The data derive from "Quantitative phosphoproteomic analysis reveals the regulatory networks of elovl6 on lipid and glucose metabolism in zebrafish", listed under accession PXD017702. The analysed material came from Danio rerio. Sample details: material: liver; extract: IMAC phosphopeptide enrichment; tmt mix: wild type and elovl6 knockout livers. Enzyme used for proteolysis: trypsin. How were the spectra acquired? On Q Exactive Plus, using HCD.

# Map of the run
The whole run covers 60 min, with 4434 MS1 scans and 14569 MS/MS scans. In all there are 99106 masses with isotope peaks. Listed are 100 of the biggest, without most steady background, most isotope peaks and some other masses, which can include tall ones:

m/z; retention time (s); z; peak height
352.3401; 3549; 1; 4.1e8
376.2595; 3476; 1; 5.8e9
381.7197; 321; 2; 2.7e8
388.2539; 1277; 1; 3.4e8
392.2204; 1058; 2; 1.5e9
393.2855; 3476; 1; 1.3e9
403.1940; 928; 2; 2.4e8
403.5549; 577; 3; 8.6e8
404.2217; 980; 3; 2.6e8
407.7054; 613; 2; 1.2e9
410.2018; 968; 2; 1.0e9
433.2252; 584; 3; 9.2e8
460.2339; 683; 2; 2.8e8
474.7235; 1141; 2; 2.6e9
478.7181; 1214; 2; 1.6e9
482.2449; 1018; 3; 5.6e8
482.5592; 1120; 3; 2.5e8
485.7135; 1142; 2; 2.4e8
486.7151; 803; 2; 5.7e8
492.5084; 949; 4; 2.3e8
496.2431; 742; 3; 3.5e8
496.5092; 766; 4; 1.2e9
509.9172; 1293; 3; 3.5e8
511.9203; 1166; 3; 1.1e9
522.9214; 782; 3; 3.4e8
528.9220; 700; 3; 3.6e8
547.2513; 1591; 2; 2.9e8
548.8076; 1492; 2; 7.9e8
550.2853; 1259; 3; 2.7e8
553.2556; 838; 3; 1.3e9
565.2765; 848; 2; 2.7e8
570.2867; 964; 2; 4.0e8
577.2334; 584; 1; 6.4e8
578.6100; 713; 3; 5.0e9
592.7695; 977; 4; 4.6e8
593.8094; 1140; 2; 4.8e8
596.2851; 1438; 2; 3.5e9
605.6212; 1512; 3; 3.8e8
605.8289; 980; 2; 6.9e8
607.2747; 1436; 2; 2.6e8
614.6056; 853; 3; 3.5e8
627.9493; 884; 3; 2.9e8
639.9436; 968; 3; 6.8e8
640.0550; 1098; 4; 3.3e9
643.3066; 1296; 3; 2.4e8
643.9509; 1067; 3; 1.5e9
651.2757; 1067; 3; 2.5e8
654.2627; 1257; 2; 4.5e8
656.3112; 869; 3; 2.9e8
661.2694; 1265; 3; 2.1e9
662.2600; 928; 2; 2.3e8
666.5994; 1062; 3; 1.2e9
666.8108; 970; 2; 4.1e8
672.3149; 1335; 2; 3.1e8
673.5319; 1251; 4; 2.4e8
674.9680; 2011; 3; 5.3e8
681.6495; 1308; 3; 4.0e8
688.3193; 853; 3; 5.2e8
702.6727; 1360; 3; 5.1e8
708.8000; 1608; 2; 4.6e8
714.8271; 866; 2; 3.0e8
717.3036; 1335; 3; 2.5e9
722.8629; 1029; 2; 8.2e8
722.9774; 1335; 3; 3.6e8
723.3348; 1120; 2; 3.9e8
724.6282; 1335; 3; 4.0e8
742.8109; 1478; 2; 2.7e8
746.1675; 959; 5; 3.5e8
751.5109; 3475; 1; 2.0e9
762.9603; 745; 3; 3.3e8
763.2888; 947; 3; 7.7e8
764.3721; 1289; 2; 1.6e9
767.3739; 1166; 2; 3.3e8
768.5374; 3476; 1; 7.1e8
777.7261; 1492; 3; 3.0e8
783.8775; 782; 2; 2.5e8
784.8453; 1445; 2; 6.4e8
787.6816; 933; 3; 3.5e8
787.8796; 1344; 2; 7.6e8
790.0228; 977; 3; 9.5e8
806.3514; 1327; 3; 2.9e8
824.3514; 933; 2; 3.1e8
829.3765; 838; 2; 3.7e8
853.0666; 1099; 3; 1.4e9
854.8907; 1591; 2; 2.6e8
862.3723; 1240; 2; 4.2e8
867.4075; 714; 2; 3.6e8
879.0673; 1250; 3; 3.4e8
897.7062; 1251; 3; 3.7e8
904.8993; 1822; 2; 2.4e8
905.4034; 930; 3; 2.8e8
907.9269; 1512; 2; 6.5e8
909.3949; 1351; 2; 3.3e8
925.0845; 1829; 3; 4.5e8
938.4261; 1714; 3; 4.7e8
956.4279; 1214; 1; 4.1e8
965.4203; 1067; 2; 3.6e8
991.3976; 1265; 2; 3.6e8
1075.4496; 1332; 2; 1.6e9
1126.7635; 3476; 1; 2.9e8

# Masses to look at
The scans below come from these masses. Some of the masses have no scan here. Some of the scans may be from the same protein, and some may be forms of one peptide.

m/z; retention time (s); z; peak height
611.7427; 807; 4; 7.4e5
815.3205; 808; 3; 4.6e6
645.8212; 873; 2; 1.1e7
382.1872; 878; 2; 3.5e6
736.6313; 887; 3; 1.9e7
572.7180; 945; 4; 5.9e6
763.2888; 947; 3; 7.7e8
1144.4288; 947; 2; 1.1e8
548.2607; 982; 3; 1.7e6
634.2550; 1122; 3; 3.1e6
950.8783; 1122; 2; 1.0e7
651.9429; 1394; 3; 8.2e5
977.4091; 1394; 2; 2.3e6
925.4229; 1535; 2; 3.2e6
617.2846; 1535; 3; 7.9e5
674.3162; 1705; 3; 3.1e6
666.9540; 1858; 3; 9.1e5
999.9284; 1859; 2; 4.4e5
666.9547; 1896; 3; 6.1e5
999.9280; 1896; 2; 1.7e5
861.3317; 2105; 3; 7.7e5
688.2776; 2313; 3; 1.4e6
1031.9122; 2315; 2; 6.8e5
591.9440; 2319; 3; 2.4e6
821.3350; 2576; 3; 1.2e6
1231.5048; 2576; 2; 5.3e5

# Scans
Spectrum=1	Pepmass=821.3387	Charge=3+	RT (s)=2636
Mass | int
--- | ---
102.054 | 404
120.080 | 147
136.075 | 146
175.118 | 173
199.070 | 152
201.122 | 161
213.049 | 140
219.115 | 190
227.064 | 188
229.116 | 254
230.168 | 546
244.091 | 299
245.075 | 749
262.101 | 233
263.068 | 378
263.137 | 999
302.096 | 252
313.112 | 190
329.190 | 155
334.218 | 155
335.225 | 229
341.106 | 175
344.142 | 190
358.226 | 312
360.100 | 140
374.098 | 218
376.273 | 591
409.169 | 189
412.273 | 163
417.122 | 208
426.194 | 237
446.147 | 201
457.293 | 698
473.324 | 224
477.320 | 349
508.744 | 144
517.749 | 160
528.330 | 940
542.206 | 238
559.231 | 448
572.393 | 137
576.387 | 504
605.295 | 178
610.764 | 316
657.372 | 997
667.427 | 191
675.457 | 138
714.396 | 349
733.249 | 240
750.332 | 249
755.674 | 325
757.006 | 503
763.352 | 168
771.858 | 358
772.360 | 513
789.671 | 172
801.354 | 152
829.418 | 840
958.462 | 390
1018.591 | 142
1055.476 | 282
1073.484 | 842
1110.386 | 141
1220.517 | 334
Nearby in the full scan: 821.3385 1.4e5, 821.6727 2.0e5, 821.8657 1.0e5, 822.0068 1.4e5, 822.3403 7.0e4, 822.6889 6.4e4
Identified fragments: {"y2+": 262.101, "b1+": 358.226, "b2+": 457.293, "b3+": 528.330, "b4+": 657.372, "b5+": 714.396, "b6+": 829.418, "b7+": 958.462, "b8+": 1073.484, "b9+": 1220.517, "y2-H2O+": 244.091, "y2-NH3+": 245.075, "y3-NH3+": 360.100, "y4-H3PO4+": 446.147, "y5-H3PO4+": 559.231, "y7-H3PO4+": 801.354, "b8-H2O+": 1055.476, "int(VE-CO)": 201.122, "int(VE)": 229.116, "int(DM[Oxidation])": 263.068, "int(EGD)": 302.096, "int(VED)": 344.142, "int(GDED)": 417.122, "E immonium": 102.054, "cleaved tag": 230.168}
Possible identities:
1. [TMT6plex]-QVAEGDEDM[Oxidation]VEDLELS[Phospho]DQD 99%

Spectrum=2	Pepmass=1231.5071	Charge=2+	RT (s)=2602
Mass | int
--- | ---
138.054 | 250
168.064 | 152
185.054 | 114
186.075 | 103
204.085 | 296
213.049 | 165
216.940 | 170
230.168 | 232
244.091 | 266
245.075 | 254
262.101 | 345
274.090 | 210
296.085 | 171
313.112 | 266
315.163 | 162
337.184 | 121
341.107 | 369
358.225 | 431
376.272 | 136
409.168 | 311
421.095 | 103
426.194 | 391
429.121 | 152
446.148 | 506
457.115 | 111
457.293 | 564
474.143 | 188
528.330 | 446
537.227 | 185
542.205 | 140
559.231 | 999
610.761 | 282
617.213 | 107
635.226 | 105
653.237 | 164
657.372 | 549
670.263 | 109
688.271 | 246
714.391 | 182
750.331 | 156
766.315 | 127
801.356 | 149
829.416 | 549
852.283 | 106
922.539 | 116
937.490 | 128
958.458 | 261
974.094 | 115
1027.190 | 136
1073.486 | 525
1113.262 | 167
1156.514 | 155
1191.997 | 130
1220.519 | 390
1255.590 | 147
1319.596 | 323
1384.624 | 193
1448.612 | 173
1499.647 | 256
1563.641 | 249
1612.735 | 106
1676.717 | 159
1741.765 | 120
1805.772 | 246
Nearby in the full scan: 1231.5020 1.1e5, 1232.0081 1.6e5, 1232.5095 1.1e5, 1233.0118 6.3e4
The same neutral mass as scan 1, in a different charge state. The peaks in common include scan 1's b3+, b4+, b5+, b6+, b7+, b8+, b9+ and y2+.
Identified fragments: {"y2+": 262.101, "b1+": 358.225, "b2+": 457.293, "b3+": 528.330, "b4+": 657.372, "b5+": 714.391, "b6+": 829.416, "b7+": 958.458, "b8+": 1073.486, "b9+": 1220.519, "b10+": 1319.596, "b12+": 1563.641, "b14+": 1805.772, "y2-H2O+": 244.091, "y2-NH3+": 245.075, "y4-H3PO4+": 446.148, "y5-H3PO4+": 559.231, "y6-H3PO4+": 688.271, "y7-H3PO4+": 801.356, "b9-CH4SO+": 1156.514, "b10-CH4SO+": 1255.590, "b11-CH4SO+": 1384.624, "b12-CH4SO+": 1499.647, "b13-CH4SO+": 1612.735, "cleaved tag": 230.168}
Possible identities:
1. [TMT6plex]-QVAEGDEDM[Oxidation]VEDLELS[Phospho]DQD 99%

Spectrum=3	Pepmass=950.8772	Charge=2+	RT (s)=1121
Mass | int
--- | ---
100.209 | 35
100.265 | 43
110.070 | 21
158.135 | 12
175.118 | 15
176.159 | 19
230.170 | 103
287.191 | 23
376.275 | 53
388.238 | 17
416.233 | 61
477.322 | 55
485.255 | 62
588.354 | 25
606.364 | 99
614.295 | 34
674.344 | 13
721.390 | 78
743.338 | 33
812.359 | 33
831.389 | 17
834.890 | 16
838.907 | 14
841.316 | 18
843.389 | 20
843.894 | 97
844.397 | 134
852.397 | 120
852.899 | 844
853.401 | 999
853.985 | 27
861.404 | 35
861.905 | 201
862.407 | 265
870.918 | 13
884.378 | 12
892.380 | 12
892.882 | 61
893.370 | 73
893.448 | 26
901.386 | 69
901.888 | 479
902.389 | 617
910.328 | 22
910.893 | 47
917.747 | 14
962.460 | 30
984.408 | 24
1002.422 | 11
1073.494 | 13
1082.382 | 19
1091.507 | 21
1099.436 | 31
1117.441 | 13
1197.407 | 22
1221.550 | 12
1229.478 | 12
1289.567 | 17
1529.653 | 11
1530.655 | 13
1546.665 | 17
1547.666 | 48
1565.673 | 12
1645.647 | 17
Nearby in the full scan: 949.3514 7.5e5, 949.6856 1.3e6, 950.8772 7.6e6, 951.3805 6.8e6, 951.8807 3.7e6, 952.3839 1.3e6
Identified fragments: {"y1+": 376.275, "y2+": 477.322, "y3+": 606.364, "y4+": 721.390, "b1+": 287.191, "b2+": 416.233, "b5+": 841.316, "y3-H2O+": 588.354, "y7-H3PO4+": 962.460, "y8-H3PO4+": 1091.507, "b3-H3PO4+": 485.255, "b4-H3PO4+": 614.295, "b5-H3PO4+": 743.338, "b6-H3PO4+": 910.328, "b8-H3PO4+": 1082.382, "b9-H3PO4+": 1197.407, "a2+": 388.238, "parent-H3PO4++": 901.888, "cleaved tag": 230.170, "parent-H3PO4++ isotope": 902.389}
Possible identities:
1. [TMT6plex]-GES[Phospho]EES[Phospho]GDDETK[TMT6plex] 99%

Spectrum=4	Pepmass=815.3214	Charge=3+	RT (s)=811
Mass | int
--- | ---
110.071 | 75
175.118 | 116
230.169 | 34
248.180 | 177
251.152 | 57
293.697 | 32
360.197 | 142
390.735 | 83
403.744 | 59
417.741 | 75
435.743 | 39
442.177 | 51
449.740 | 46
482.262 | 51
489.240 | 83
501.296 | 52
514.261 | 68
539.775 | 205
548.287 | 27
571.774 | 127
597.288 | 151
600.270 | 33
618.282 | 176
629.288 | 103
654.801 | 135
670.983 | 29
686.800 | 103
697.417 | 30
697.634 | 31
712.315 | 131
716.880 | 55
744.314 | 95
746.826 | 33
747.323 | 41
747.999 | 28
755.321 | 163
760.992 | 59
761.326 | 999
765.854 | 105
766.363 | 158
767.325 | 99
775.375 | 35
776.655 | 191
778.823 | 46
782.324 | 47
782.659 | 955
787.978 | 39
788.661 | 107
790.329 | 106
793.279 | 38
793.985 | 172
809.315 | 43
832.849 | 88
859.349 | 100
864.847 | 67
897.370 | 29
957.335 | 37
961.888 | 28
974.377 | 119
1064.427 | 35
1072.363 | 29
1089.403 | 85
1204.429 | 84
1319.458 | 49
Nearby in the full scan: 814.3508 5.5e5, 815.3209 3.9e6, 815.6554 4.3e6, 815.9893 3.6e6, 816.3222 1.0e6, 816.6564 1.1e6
Identified fragments: {"y1+": 175.118, "y3+": 360.197, "y4+": 489.240, "y5+": 618.282, "y7+": 790.329, "y8+": 957.335, "y9+": 1072.363, "b2+": 501.296, "b2++": 251.152, "b5++": 449.740, "b6++": 514.261, "b7++": 571.774, "b8++": 629.288, "b9++": 686.800, "b10++": 744.314, "y5-H2O+": 600.270, "y8-H3PO4+": 859.349, "y9-H3PO4+": 974.377, "y10-H3PO4+": 1089.403, "y11-H3PO4+": 1204.429, "y12-H3PO4+": 1319.458, "y14-H3PO4++": 793.279, "b4-CH4SO+": 697.417, "b11-H3PO4++": 778.823, "b13-H3PO4++": 864.847, "parent-H3PO4+++": 782.659, "parent-CH4SO+++": 793.985, "parent-H2O+++": 809.315, "H immonium": 110.071, "cleaved tag": 230.169}
Possible identities:
1. [TMT6plex]-RDLM[Oxidation]HEDDDDS[Phospho]GDEEGQR 99%

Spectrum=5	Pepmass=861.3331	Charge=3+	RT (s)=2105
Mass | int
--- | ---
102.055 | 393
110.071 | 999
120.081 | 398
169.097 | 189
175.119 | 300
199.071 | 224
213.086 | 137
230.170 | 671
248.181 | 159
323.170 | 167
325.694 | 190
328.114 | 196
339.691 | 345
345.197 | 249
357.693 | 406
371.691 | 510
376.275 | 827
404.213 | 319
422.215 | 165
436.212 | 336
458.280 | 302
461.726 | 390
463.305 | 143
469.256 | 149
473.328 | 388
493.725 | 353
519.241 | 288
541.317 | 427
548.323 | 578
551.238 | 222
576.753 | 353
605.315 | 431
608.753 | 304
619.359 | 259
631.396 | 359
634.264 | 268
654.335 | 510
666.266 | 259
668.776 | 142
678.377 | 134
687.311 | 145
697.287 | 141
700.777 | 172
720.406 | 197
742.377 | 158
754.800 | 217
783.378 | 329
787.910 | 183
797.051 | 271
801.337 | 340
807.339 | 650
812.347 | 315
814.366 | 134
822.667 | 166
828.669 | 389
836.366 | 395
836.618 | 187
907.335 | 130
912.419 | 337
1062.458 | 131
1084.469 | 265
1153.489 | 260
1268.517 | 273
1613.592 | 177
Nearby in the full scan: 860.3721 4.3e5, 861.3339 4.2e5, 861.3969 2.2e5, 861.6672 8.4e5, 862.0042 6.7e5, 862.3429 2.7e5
Identified fragments: {"y3+": 469.256, "y5+": 654.335, "y6+": 783.378, "y7+": 912.419, "y9+": 1084.469, "b1+": 345.197, "b2+": 458.280, "b3+": 605.315, "b4+": 742.377, "b4++": 371.691, "b5++": 436.212, "b6++": 493.725, "b7++": 551.238, "b8++": 608.753, "b9++": 666.266, "y10-H3PO4+": 1153.489, "y11-H3PO4+": 1268.517, "y14-H3PO4+": 1613.592, "b3-CH4SO+": 541.317, "b4-CH4SO+": 678.377, "b10-H3PO4++": 700.777, "parent-H3PO4+++": 828.669, "E immonium": 102.055, "H immonium": 110.071, "F immonium": 120.081, "cleaved tag": 230.170}
Possible identities:
1. [TMT6plex]-DLM[Oxidation]HEDDDDS[Phospho]GDEEGQRFF 99%

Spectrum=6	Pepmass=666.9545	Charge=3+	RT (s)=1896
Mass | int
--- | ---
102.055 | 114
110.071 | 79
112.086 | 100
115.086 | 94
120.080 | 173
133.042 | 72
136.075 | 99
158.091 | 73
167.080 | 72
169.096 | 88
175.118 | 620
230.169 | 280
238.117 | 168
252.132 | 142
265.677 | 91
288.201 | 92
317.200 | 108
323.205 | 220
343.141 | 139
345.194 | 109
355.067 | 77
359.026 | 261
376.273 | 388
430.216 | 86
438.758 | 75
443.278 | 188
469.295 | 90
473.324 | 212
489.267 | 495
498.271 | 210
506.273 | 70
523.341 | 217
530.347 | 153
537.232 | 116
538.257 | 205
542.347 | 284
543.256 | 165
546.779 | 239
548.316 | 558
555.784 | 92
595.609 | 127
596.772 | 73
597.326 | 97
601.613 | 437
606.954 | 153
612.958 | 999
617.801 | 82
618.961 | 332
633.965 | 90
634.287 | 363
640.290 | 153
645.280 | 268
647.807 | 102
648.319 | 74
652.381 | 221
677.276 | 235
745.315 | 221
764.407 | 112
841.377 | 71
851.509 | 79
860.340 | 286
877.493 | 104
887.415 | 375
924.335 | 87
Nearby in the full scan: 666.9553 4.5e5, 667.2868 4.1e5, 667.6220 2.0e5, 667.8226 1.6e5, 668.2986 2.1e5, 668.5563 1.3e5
Identified fragments: {"y1+": 175.118, "y2+": 288.201, "y4+": 548.316, "y8++": 538.257, "b1+": 345.194, "b6+": 924.335, "y1-NH3+": 158.091, "y6-H3PO4+": 764.407, "y8-H3PO4++": 489.267, "y9-H3PO4++": 546.779, "y11-H3PO4++": 647.807, "b3-CH4SO+": 543.256, "b5-CH4SO+": 745.315, "b6-CH4SO+": 860.340, "b10-H3PO4++": 677.276, "a1+": 317.200, "parent-H3PO4+++": 634.287, "R-NH3 immonium": 112.086, "F immonium": 120.080, "Y immonium": 136.075, "cleaved tag": 230.169}
Possible identities:
1. [TMT6plex]-DM[Oxidation]DSDDGRFS[Phospho]PYLR 99%

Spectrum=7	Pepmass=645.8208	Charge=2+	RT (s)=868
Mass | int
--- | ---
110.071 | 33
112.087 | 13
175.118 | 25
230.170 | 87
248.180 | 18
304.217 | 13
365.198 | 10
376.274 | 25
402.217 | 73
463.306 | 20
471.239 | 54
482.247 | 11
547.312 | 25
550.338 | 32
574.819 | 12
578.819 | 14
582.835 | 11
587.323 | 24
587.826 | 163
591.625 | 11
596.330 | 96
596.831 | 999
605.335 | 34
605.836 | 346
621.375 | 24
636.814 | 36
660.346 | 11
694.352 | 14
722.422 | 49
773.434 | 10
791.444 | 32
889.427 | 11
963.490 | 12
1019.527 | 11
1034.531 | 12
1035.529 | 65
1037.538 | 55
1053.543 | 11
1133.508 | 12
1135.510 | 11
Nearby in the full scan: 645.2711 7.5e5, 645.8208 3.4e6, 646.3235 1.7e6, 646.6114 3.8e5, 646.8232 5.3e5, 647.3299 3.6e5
Identified fragments: {"y1+": 376.274, "y2+": 463.306, "y3+": 550.338, "y4+": 621.375, "y5+": 722.422, "y6+": 889.427, "b2+": 402.217, "y6-H3PO4+": 791.444, "b3-H3PO4+": 471.239, "parent-H3PO4++": 596.831, "parent-H2O++": 636.814, "cleaved tag": 230.170}
Possible identities:
1. [TMT6plex]-GDS[Phospho]TASSK[TMT6plex] 99%

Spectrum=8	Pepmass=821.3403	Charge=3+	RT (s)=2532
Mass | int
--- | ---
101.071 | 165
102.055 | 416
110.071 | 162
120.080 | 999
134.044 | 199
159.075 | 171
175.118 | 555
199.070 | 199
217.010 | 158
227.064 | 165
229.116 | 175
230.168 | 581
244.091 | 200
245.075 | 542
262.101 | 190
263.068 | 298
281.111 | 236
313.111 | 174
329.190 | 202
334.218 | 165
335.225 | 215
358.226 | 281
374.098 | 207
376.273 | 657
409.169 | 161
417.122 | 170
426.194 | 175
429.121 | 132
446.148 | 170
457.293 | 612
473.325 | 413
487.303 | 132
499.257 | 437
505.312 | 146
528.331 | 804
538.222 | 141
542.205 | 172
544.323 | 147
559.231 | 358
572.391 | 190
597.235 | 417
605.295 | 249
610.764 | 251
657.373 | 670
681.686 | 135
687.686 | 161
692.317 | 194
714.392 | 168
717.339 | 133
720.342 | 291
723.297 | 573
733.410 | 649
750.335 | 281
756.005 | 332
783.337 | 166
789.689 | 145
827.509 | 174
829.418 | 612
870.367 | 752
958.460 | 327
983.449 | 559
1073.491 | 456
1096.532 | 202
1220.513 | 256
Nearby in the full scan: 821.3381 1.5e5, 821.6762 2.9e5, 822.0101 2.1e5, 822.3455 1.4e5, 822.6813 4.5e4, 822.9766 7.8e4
The same neutral mass as scan 2, at another charge. Shared peaks include scan 2's b3+, b4+, b5+, b6+, b7+, b8+, b9+ and y2+.
Identified fragments: {"y1+": 134.044, "y2+": 262.101, "b1+": 358.226, "b2+": 457.293, "b3+": 528.331, "b4+": 657.373, "b5+": 714.392, "b6+": 829.418, "b7+": 958.460, "b8+": 1073.491, "b9+": 1220.513, "y2-H2O+": 244.091, "y2-NH3+": 245.075, "y4-H3PO4+": 446.148, "y5-H3PO4+": 559.231, "int(GDED)": 417.122, "Q immonium": 101.071, "E immonium": 102.055, "cleaved tag": 230.168}
Possible identities:
1. [TMT6plex]-QVAEGDEDM[Oxidation]VEDLELS[Phospho]DQD 99%

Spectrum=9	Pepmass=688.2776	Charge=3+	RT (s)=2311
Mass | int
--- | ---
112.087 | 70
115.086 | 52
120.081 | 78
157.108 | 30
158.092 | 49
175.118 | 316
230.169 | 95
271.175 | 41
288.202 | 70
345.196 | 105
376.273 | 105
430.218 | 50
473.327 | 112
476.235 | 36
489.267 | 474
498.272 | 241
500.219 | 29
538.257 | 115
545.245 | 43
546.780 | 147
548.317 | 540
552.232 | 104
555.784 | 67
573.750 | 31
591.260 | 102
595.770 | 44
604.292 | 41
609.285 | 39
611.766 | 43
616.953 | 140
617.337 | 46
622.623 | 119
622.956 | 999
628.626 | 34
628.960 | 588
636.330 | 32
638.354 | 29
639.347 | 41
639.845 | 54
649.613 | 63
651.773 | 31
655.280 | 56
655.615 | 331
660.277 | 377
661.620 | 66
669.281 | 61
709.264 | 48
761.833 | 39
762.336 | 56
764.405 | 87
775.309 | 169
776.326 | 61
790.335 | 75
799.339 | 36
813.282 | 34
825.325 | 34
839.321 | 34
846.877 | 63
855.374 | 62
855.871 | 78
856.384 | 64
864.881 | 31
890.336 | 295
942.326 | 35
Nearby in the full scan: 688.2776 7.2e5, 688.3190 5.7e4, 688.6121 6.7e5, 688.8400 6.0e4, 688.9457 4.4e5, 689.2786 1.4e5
Relative to scan 6, the neutral mass is about 63.97 Da heavier. Recurring here: scan 6's b1+, y1+, y2+, y4+ and y8++.
Identified fragments: {"y1+": 175.118, "y2+": 288.202, "y4+": 548.317, "y8++": 538.257, "y9++": 595.770, "b1+": 345.196, "b2+": 476.235, "b3+": 591.260, "y1-H2O+": 157.108, "y1-NH3+": 158.092, "y2-NH3+": 271.175, "y5-H3PO4+": 617.337, "y6-H3PO4+": 764.405, "y8-H3PO4++": 489.267, "y9-H3PO4++": 546.780, "y10-H3PO4++": 604.292, "b4-H3PO4+": 660.277, "b5-H3PO4+": 775.309, "b6-H3PO4+": 890.336, "b8-H3PO4++": 552.232, "b10-H3PO4++": 709.264, "b12-H3PO4++": 839.321, "parent-H3PO4+++": 655.615, "R-NH3 immonium": 112.087, "F immonium": 120.081, "cleaved tag": 230.169}
Possible identities:
1. [TMT6plex]-DMDS[Phospho]DDGRFS[Phospho]PYLR 99%

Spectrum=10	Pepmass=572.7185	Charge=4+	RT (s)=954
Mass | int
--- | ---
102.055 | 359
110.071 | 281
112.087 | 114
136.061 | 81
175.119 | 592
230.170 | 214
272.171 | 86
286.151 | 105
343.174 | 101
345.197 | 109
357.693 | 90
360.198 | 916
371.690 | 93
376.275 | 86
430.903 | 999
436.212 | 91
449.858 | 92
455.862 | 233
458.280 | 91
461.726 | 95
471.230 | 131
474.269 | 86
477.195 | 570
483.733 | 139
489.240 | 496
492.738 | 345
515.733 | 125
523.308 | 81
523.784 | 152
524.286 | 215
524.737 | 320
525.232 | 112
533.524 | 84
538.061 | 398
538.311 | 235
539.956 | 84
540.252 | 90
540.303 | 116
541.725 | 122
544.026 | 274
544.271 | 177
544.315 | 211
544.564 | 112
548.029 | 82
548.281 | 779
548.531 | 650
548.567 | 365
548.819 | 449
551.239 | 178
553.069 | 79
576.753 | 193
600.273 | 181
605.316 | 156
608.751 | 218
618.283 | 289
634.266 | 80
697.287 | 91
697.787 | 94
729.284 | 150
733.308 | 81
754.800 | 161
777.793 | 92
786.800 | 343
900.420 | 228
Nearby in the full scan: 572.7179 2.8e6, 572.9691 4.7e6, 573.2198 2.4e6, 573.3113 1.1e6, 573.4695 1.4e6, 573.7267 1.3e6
Relative to scan 4, the neutral mass is about 156.10 Da lighter. Recurring here: scan 4's y1+, y3+, y4+ and y5+. Moved by the same mass, divided by the ion's charge: scan 4's b2+ to 345.197 (b1+ here), b5++ to 371.690 (b4++ here), b6++ to 436.212 (b5++ here), b8++ to 551.239 (b7++ here), b9++ to 608.751 (b8++ here).
Identified fragments: {"y1+": 175.119, "y3+": 360.198, "y4+": 489.240, "y5+": 618.283, "y6+": 733.308, "b1+": 345.197, "b2+": 458.280, "b3+": 605.316, "b4++": 371.690, "b5++": 436.212, "b7++": 551.239, "b8++": 608.751, "y2-NH3+": 286.151, "y3-NH3+": 343.174, "y4-H2O+": 471.230, "y5-H2O+": 600.273, "b11-H3PO4++": 729.284, "b12-H3PO4++": 786.800, "E immonium": 102.055, "H immonium": 110.071, "R-NH3 immonium": 112.087, "cleaved tag": 230.170}
Possible identities:
1. [TMT6plex]-DLM[Oxidation]HEDDDDS[Phospho]GDEEGQR 99%

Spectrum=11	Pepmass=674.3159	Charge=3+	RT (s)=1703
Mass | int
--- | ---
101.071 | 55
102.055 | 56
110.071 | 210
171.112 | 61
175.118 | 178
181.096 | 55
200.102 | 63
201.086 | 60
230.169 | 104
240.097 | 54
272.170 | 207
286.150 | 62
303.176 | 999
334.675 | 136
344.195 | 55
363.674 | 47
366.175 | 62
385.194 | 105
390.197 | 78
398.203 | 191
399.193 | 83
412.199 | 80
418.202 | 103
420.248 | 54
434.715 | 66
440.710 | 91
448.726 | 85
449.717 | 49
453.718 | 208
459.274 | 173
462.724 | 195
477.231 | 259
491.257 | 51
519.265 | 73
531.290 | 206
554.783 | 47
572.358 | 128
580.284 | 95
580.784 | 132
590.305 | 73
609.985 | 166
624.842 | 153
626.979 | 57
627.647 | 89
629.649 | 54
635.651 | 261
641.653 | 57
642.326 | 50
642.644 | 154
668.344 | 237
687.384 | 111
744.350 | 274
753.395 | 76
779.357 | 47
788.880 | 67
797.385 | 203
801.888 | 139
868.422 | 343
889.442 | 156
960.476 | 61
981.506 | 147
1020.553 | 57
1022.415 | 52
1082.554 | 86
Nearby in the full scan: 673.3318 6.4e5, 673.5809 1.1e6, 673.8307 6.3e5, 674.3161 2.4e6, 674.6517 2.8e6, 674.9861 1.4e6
Identified fragments: {"y1+": 175.118, "y2+": 303.176, "y3+": 418.202, "y4+": 531.290, "y5+": 668.344, "y5++": 334.675, "y6+": 797.385, "y6++": 399.193, "y7+": 868.422, "y7++": 434.715, "y8+": 981.506, "y8++": 491.257, "y9+": 1082.554, "y10++": 590.305, "b1+": 390.197, "b2+": 477.231, "y2-NH3+": 286.150, "b5-H3PO4+": 744.350, "b7-H2O+": 1022.415, "parent-H3PO4+++": 641.653, "int(AE)": 201.086, "int(HLD)": 366.175, "Q immonium": 101.071, "E immonium": 102.055, "H immonium": 110.071, "cleaved tag": 230.169}
Possible identities:
1. [TMT6plex]-C[Carbamidomethyl]SPTS[Phospho]PTLAEHLDQR 85%
2. [TMT6plex]-C[Carbamidomethyl]SPT[Phospho]SPTLAEHLDQR 10%

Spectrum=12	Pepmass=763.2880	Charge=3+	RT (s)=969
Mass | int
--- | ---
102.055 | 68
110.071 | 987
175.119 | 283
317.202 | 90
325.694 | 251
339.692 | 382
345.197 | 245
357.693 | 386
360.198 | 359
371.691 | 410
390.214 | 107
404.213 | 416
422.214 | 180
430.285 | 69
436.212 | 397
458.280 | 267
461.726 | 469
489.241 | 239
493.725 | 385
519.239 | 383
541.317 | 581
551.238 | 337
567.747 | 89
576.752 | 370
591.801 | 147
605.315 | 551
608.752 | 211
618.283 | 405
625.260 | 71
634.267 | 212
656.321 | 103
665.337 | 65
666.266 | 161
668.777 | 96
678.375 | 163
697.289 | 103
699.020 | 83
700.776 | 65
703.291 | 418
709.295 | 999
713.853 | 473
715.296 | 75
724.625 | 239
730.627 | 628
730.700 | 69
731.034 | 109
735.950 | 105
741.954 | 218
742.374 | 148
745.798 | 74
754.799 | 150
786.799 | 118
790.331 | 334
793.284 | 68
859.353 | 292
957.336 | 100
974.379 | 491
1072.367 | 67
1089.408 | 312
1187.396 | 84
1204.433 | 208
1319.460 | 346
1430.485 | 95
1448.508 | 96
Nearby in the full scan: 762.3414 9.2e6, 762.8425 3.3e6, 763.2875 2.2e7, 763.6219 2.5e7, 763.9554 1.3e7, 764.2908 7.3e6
Same neutral mass as scan 10, in a different charge state and at about the same time. Shared peaks include that scan's b4++, b5++, b7++, b8++, y1+, y3+, y4+ and y5+.
Identified fragments: {"y1+": 175.119, "y3+": 360.198, "y4+": 489.241, "y5+": 618.283, "y7+": 790.331, "y8+": 957.336, "b1+": 345.197, "b2+": 458.280, "b3+": 605.315, "b4+": 742.374, "b4++": 371.691, "b5++": 436.212, "b6++": 493.725, "b7++": 551.238, "b8++": 608.752, "b9++": 666.266, "y6-H2O+": 715.296, "y8-H3PO4+": 859.353, "y9-H3PO4+": 974.379, "y10-H3PO4+": 1089.408, "y11-H3PO4+": 1204.433, "y12-H3PO4+": 1319.460, "y13-H3PO4+": 1448.508, "y14-H3PO4++": 793.284, "b3-CH4SO+": 541.317, "b4-CH4SO+": 678.375, "b10-H3PO4++": 700.776, "b12-H3PO4++": 786.799, "a1+": 317.202, "a2+": 430.285, "parent-H3PO4+++": 730.627, "parent-CH4SO+++": 741.954, "E immonium": 102.055, "H immonium": 110.071}
Possible identities:
1. [TMT6plex]-DLM[Oxidation]HEDDDDS[Phospho]GDEEGQR 99%

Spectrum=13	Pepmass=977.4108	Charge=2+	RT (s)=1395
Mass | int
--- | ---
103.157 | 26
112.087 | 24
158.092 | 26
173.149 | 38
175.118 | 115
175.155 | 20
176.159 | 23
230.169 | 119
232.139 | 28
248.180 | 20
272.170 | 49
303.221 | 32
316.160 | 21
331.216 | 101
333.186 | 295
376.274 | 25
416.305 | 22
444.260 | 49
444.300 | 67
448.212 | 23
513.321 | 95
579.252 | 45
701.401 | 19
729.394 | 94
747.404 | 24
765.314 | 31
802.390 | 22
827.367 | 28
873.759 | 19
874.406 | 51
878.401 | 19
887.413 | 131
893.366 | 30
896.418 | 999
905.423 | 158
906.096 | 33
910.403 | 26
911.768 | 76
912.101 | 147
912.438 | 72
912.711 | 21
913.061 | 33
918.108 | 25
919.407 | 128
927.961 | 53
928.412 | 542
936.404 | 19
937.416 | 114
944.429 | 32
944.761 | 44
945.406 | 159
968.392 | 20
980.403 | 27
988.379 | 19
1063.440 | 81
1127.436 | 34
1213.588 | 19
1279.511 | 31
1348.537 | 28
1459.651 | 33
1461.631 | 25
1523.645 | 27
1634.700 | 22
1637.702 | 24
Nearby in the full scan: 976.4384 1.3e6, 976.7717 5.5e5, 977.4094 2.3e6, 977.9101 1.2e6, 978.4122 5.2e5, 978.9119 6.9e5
Identified fragments: {"y1+": 175.118, "y2+": 232.139, "y3+": 333.186, "y4+": 448.212, "y5+": 579.252, "y7+": 765.314, "y8+": 893.366, "y9+": 980.403, "y10+": 1127.436, "b1+": 331.216, "b2+": 444.300, "b5+": 827.367, "y1-NH3+": 158.092, "y3-NH3+": 316.160, "y10-CH4SO+": 1063.440, "y12-CH4SO+": 1279.511, "b3-H3PO4+": 513.321, "b5-H3PO4+": 729.394, "b6-CH4SO+": 910.403, "b12-H3PO4+": 1523.645, "a1+": 303.221, "a2+": 416.305, "parent-H3PO4++": 928.412, "parent-CH4SO++": 945.406, "parent-H2O++": 968.392, "R-NH3 immonium": 112.087, "cleaved tag": 230.169}
Possible identities:
1. [TMT6plex]-TLS[Phospho]TDM[Oxidation]SQGEMDTGR 90%
2. [TMT6plex]-TLST[Phospho]DM[Oxidation]SQGEMDTGR 5%

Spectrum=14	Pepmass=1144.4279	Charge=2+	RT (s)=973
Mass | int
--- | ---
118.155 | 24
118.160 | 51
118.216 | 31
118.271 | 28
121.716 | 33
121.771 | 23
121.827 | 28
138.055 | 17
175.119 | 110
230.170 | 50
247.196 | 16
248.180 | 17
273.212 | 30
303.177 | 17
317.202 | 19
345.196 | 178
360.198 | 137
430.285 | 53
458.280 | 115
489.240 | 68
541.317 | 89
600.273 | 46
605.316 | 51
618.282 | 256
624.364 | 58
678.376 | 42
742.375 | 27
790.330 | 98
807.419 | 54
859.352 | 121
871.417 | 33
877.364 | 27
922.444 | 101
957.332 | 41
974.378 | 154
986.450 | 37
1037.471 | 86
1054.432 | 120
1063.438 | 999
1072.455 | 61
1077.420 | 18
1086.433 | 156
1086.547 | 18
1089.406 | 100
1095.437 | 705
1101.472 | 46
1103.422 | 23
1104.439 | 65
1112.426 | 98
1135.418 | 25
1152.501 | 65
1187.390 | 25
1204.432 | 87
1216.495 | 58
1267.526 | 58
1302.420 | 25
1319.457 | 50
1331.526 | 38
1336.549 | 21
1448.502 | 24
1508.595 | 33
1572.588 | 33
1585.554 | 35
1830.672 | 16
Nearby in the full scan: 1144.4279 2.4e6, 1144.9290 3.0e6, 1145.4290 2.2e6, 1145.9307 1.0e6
The same neutral mass as scan 12, at another charge and at about the same time. The peaks in common include that scan's b3+, b4+, y1+, y3+, y4+, y5+, y7+ and y8+.
Identified fragments: {"y1+": 175.119, "y2+": 303.177, "y3+": 360.198, "y4+": 489.240, "y5+": 618.282, "y7+": 790.330, "y8+": 957.332, "y10+": 1187.390, "y11+": 1302.420, "b1+": 345.196, "b2+": 458.280, "b3+": 605.316, "b4+": 742.375, "b5+": 871.417, "b6+": 986.450, "b7+": 1101.472, "b8+": 1216.495, "b9+": 1331.526, "y5-H2O+": 600.273, "y8-H3PO4+": 859.352, "y9-H3PO4+": 974.378, "y10-H3PO4+": 1089.406, "y11-H3PO4+": 1204.432, "y12-H3PO4+": 1319.457, "y13-H3PO4+": 1448.502, "y14-H3PO4+": 1585.554, "b3-CH4SO+": 541.317, "b4-CH4SO+": 678.376, "b5-CH4SO+": 807.419, "b6-CH4SO+": 922.444, "b7-CH4SO+": 1037.471, "b8-CH4SO+": 1152.501, "b9-CH4SO+": 1267.526, "b12-H3PO4+": 1572.588, "b14-H3PO4+": 1830.672, "a1+": 317.202, "a2+": 430.285, "parent-H3PO4++": 1095.437, "parent-CH4SO++": 1112.426, "parent-H2O++": 1135.418, "cleaved tag": 230.170}
Possible identities:
1. [TMT6plex]-DLM[Oxidation]HEDDDDS[Phospho]GDEEGQR 99%

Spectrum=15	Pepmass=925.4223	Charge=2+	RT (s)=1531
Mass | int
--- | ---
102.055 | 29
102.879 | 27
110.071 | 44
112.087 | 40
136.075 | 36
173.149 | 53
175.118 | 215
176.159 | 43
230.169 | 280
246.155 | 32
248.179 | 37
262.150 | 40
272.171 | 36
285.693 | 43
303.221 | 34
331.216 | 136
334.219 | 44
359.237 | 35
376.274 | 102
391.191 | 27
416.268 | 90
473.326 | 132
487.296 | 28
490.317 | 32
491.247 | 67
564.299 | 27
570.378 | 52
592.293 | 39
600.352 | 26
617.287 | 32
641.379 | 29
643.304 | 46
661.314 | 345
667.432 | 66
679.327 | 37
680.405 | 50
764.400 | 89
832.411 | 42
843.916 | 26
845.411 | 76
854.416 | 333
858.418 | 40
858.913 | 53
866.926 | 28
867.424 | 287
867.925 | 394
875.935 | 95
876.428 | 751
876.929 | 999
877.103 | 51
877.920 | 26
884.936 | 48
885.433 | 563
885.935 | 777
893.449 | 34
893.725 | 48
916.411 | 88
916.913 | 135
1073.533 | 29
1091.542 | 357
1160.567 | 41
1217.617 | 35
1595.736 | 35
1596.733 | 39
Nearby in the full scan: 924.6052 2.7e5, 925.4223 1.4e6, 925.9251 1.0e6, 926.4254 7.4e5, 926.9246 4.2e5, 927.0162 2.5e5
Identified fragments: {"y1+": 175.118, "y2+": 246.155, "y3+": 359.237, "y4+": 487.296, "y6+": 764.400, "y7+": 893.449, "y9+": 1091.542, "b1+": 331.216, "b2+": 491.247, "b3+": 592.293, "y9-H2O+": 1073.533, "y10-H3PO4+": 1160.567, "b4-H3PO4+": 661.314, "a1+": 303.221, "a3+": 564.299, "parent-H3PO4++": 876.428, "parent-H2O++": 916.411, "E immonium": 102.055, "R-NH3 immonium": 112.087, "Y immonium": 136.075, "cleaved tag": 230.169, "parent-H3PO4++ isotope": 876.929, "parent-H2O++ isotope": 916.913}
Possible identities:
1. [TMT6plex]-TC[Carbamidomethyl]TS[Phospho]PTENYQLAR 99%

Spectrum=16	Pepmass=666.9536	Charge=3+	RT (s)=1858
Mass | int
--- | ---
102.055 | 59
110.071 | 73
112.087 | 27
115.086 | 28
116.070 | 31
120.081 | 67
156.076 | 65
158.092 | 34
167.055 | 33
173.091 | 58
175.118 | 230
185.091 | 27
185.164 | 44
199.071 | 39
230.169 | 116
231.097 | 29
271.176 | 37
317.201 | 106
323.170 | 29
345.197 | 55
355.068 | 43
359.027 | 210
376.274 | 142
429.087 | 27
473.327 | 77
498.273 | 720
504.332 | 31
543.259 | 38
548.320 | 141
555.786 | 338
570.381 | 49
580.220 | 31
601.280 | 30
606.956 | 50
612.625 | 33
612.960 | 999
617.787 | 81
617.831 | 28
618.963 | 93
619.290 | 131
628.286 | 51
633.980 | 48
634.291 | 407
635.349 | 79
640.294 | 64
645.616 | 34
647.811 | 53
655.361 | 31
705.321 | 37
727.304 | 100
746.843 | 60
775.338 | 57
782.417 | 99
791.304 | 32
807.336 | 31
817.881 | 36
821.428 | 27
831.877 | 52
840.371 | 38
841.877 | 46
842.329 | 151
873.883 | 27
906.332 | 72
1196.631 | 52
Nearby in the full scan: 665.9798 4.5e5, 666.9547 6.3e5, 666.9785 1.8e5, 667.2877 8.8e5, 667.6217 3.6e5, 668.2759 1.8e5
The same precursor as scan 6. A modification may sit on another residue here, which would move the fragments between the two sites. Recurring here: that scan's b1+, y1+ and y4+.
Identified fragments: {"y1+": 175.118, "y4+": 548.320, "y5+": 635.349, "y6+": 782.417, "y8++": 498.273, "y9++": 555.786, "b1+": 345.197, "y1-NH3+": 158.092, "y2-NH3+": 271.176, "y11-H3PO4++": 647.811, "y12-H3PO4++": 705.321, "b3-CH4SO+": 543.259, "b5-H3PO4+": 791.304, "b6-H3PO4+": 906.332, "b12-H3PO4++": 807.336, "a1+": 317.201, "parent-H3PO4+++": 634.291, "parent-CH4SO+++": 645.616, "int(SP)": 185.091, "R-NH3 immonium": 112.087, "F immonium": 120.081, "cleaved tag": 230.169}
Possible identities:
1. [TMT6plex]-DM[Oxidation]DS[Phospho]DDGRFSPYLR 99%

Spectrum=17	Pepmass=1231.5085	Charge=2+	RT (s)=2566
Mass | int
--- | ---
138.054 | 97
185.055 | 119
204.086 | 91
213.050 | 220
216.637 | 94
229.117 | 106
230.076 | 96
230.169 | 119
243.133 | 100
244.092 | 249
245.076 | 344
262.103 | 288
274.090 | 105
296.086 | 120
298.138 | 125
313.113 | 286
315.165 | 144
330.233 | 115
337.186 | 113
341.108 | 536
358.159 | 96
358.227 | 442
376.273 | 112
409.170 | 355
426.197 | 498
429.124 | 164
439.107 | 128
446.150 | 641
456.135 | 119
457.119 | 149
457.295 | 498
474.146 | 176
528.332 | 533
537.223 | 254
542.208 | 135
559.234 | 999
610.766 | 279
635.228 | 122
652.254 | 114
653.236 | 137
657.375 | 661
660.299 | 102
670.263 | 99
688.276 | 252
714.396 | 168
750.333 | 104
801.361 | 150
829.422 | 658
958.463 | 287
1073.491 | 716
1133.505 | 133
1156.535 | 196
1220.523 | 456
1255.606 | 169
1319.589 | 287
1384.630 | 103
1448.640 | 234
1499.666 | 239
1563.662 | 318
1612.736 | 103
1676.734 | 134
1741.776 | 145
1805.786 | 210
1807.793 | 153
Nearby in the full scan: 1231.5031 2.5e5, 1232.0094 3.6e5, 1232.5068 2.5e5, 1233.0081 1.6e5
Same precursor as scan 2. The peaks in common include that scan's b6+, b7+, b8+, b9+, b10+, b12+, b14+ and y2+.
Identified fragments: {"y2+": 262.103, "b1+": 358.227, "b2+": 457.295, "b3+": 528.332, "b4+": 657.375, "b5+": 714.396, "b6+": 829.422, "b7+": 958.463, "b8+": 1073.491, "b9+": 1220.523, "b10+": 1319.589, "b11+": 1448.640, "b12+": 1563.662, "b13+": 1676.734, "b14+": 1805.786, "y2-H2O+": 244.092, "y2-NH3+": 245.076, "y4-H3PO4+": 446.150, "y5-H3PO4+": 559.234, "y6-H3PO4+": 688.276, "y7-H3PO4+": 801.361, "b9-CH4SO+": 1156.535, "b11-CH4SO+": 1384.630, "b12-CH4SO+": 1499.666, "a1+": 330.233, "int(VE)": 229.117, "int(LE)": 243.133, "int(EDL)": 358.159, "cleaved tag": 230.169}
Possible identities:
1. [TMT6plex]-QVAEGDEDM[Oxidation]VEDLELS[Phospho]DQD 99%

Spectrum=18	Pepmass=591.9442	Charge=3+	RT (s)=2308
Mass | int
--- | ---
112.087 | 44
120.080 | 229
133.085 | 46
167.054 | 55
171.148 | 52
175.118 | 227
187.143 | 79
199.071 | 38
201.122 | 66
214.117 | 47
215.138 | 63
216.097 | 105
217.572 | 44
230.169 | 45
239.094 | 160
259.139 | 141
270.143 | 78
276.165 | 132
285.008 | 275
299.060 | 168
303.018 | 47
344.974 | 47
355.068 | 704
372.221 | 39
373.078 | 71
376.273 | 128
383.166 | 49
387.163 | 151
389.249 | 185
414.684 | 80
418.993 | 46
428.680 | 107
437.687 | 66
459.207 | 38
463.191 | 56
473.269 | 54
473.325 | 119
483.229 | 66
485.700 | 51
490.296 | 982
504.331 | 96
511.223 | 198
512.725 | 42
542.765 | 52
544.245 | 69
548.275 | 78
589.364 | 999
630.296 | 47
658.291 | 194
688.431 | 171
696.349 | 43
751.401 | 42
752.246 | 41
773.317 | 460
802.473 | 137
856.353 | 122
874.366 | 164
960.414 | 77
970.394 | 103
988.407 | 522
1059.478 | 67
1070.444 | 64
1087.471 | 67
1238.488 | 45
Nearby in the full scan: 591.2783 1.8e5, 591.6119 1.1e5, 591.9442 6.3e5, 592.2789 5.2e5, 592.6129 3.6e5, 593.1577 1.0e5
Identified fragments: {"y1+": 175.118, "y2+": 276.165, "y3+": 389.249, "y4+": 490.296, "y5+": 589.364, "y6+": 688.431, "y7+": 802.473, "y2-NH3+": 259.139, "y3-NH3+": 372.221, "y4-NH3+": 473.269, "b3-H3PO4+": 383.166, "b5-H3PO4+": 511.223, "b6-H3PO4+": 658.291, "b7-H3PO4+": 773.317, "b7-H3PO4++": 387.163, "b8-H3PO4+": 874.366, "b8-H3PO4++": 437.687, "b9-H3PO4+": 988.407, "b10-H3PO4+": 1087.471, "b10-H3PO4++": 544.245, "int(TL-CO)": 187.143, "int(VT)": 201.122, "int(NV)": 214.117, "int(TL)": 215.138, "int(TN)": 216.097, "R-NH3 immonium": 112.087, "F immonium": 120.080}
Possible identities:
1. [Acetyl]-S[Phospho]DRGAFDTNVVTLTR 99%

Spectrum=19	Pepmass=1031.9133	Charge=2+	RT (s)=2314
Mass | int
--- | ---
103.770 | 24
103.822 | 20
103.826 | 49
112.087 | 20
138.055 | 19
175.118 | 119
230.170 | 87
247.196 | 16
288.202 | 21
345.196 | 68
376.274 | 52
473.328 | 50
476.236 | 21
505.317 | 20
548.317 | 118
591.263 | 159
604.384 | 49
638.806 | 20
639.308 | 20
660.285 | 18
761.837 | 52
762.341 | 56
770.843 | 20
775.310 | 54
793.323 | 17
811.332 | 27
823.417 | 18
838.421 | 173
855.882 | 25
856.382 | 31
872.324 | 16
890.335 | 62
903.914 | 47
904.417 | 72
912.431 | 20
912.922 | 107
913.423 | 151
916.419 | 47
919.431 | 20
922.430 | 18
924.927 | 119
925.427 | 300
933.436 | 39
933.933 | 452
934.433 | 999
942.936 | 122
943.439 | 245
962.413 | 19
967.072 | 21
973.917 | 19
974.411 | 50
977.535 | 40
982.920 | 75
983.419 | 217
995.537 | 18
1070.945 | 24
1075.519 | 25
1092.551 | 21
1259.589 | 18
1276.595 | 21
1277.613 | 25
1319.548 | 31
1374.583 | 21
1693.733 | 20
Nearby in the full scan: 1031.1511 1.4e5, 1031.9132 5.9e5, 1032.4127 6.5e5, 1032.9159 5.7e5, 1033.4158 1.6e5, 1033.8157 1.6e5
The same neutral mass as scan 9, at another charge and at about the same time. The peaks in common include scan 9's b1+, b2+, b3+, y1+, y2+ and y4+.
Identified fragments: {"y1+": 175.118, "y2+": 288.202, "y4+": 548.317, "b1+": 345.196, "b2+": 476.236, "b3+": 591.263, "y8-H3PO4+": 977.535, "y9-H3PO4+": 1092.551, "y11-H3PO4+": 1374.583, "b4-H3PO4+": 660.285, "b5-H3PO4+": 775.310, "b6-H3PO4+": 890.335, "parent-H3PO4++": 982.920, "R-NH3 immonium": 112.087, "cleaved tag": 230.170}
Possible identities:
1. [TMT6plex]-DMDS[Phospho]DDGRFS[Phospho]PYLR 99%

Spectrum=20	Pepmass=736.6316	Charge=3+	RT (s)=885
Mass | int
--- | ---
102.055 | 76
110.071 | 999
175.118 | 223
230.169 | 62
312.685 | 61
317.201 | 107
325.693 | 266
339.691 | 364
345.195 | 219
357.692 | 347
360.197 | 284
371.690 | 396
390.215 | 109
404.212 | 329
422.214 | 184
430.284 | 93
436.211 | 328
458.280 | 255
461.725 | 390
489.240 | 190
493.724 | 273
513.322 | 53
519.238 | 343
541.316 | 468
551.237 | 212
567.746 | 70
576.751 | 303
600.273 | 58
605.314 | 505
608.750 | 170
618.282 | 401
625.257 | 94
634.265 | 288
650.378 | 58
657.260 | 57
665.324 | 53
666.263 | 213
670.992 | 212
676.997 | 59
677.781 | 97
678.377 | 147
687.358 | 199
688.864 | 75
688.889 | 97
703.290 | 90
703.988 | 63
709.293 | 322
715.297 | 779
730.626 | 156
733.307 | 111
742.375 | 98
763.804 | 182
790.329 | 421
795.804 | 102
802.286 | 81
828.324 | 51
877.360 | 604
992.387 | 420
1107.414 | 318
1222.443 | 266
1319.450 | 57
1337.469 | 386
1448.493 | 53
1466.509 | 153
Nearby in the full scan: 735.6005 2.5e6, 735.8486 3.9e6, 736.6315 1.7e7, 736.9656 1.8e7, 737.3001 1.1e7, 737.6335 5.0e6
Against scan 14, the neutral mass is about 79.97 Da lighter. The peaks in common include scan 14's b2+, b3+, b4+, y1+, y3+, y4+, y5+ and y7+. Moved by the same mass: scan 14's y8+ to 877.360, y10+ to 1107.414, y11+ to 1222.443.
Identified fragments: {"y1+": 175.118, "y3+": 360.197, "y4+": 489.240, "y5+": 618.282, "y6+": 733.307, "y7+": 790.329, "y8+": 877.360, "y9+": 992.387, "y10+": 1107.414, "y11+": 1222.443, "y12+": 1337.469, "y13+": 1466.509, "y14++": 802.286, "b1+": 345.195, "b2+": 458.280, "b3+": 605.314, "b4+": 742.375, "b4++": 371.690, "b5++": 436.211, "b6++": 493.724, "b7++": 551.237, "b8++": 608.750, "b9++": 666.263, "b12++": 795.804, "y5-H2O+": 600.273, "y6-H2O+": 715.297, "y12-H2O+": 1319.450, "y13-H2O+": 1448.493, "b3-CH4SO+": 541.316, "b4-CH4SO+": 678.377, "b9-H2O++": 657.260, "a1+": 317.201, "a2+": 430.284, "parent-H2O+++": 730.626, "E immonium": 102.055, "H immonium": 110.071, "cleaved tag": 230.169}
Possible identities:
1. [TMT6plex]-DLM[Oxidation]HEDDDDSGDEEGQR 99%

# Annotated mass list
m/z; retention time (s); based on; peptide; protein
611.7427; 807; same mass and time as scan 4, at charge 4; [TMT6plex]-RDLM[Oxidation]HEDDDDS[Phospho]GDEEGQR; nsfl1c
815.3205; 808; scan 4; [TMT6plex]-RDLM[Oxidation]HEDDDDS[Phospho]GDEEGQR; nsfl1c
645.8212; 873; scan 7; [TMT6plex]-GDS[Phospho]TASSK[TMT6plex]; r3hdm1
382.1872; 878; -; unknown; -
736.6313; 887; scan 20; [TMT6plex]-DLM[Oxidation]HEDDDDSGDEEGQR; nsfl1c
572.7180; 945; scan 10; [TMT6plex]-DLM[Oxidation]HEDDDDS[Phospho]GDEEGQR; nsfl1c
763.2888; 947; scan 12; [TMT6plex]-DLM[Oxidation]HEDDDDS[Phospho]GDEEGQR; nsfl1c
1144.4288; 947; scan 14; [TMT6plex]-DLM[Oxidation]HEDDDDS[Phospho]GDEEGQR; nsfl1c
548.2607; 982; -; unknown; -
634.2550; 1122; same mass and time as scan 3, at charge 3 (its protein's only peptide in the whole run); [TMT6plex]-GES[Phospho]EES[Phospho]GDDETK[TMT6plex]; ppp1r7 (rests on one peptide)
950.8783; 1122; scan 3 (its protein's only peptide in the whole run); [TMT6plex]-GES[Phospho]EES[Phospho]GDDETK[TMT6plex]; ppp1r7 (rests on one peptide)
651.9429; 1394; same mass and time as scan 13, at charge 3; [TMT6plex]-TLS[Phospho]TDM[Oxidation]SQGEMDTGR (site uncertain); r3hdm1
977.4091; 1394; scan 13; [TMT6plex]-TLS[Phospho]TDM[Oxidation]SQGEMDTGR (site uncertain); r3hdm1
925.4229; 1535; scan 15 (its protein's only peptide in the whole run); [TMT6plex]-TC[Carbamidomethyl]TS[Phospho]PTENYQLAR; taf8 (rests on one peptide)
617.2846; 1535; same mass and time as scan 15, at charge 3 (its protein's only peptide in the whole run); [TMT6plex]-TC[Carbamidomethyl]TS[Phospho]PTENYQLAR; taf8 (rests on one peptide)
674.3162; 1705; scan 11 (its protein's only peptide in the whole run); [TMT6plex]-C[Carbamidomethyl]SPTS[Phospho]PTLAEHLDQR (site uncertain); kynu (rests on one peptide)
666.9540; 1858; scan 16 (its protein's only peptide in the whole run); [TMT6plex]-DM[Oxidation]DS[Phospho]DDGRFSPYLR; abr (rests on one peptide)
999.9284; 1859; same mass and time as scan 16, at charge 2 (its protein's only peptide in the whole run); [TMT6plex]-DM[Oxidation]DS[Phospho]DDGRFSPYLR; abr (rests on one peptide)
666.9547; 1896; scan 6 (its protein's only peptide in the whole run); [TMT6plex]-DM[Oxidation]DSDDGRFS[Phospho]PYLR; abr (rests on one peptide)
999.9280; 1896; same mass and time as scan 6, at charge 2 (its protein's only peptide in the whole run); [TMT6plex]-DM[Oxidation]DSDDGRFS[Phospho]PYLR; abr (rests on one peptide)
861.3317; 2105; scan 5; [TMT6plex]-DLM[Oxidation]HEDDDDS[Phospho]GDEEGQRFF; nsfl1c
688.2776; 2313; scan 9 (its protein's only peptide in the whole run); [TMT6plex]-DMDS[Phospho]DDGRFS[Phospho]PYLR; abr (rests on one peptide)
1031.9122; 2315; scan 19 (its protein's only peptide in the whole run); [TMT6plex]-DMDS[Phospho]DDGRFS[Phospho]PYLR; abr (rests on one peptide)
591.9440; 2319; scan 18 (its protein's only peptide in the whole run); [Acetyl]-S[Phospho]DRGAFDTNVVTLTR; fbp1b (rests on one peptide)
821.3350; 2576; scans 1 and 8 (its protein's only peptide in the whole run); [TMT6plex]-QVAEGDEDM[Oxidation]VEDLELS[Phospho]DQD; noc2l (rests on one peptide)
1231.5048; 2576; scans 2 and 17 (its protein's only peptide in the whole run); [TMT6plex]-QVAEGDEDM[Oxidation]VEDLELS[Phospho]DQD; noc2l (rests on one peptide)

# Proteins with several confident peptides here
- Scans 4, 5, 10, 12, 14 and 20: 3 peptides of NSFL1 cofactor p47 (nsfl1c, Q5U3U1). These scans cover residues 75-94 of its 372 residues.
- Scans 7 and 13: 2 peptides of R3H domain-containing protein 1 isoform X1 (r3hdm1, A0AC58IGU8). These scans cover residues 393-400 and 1018-1032 of its 1142 residues.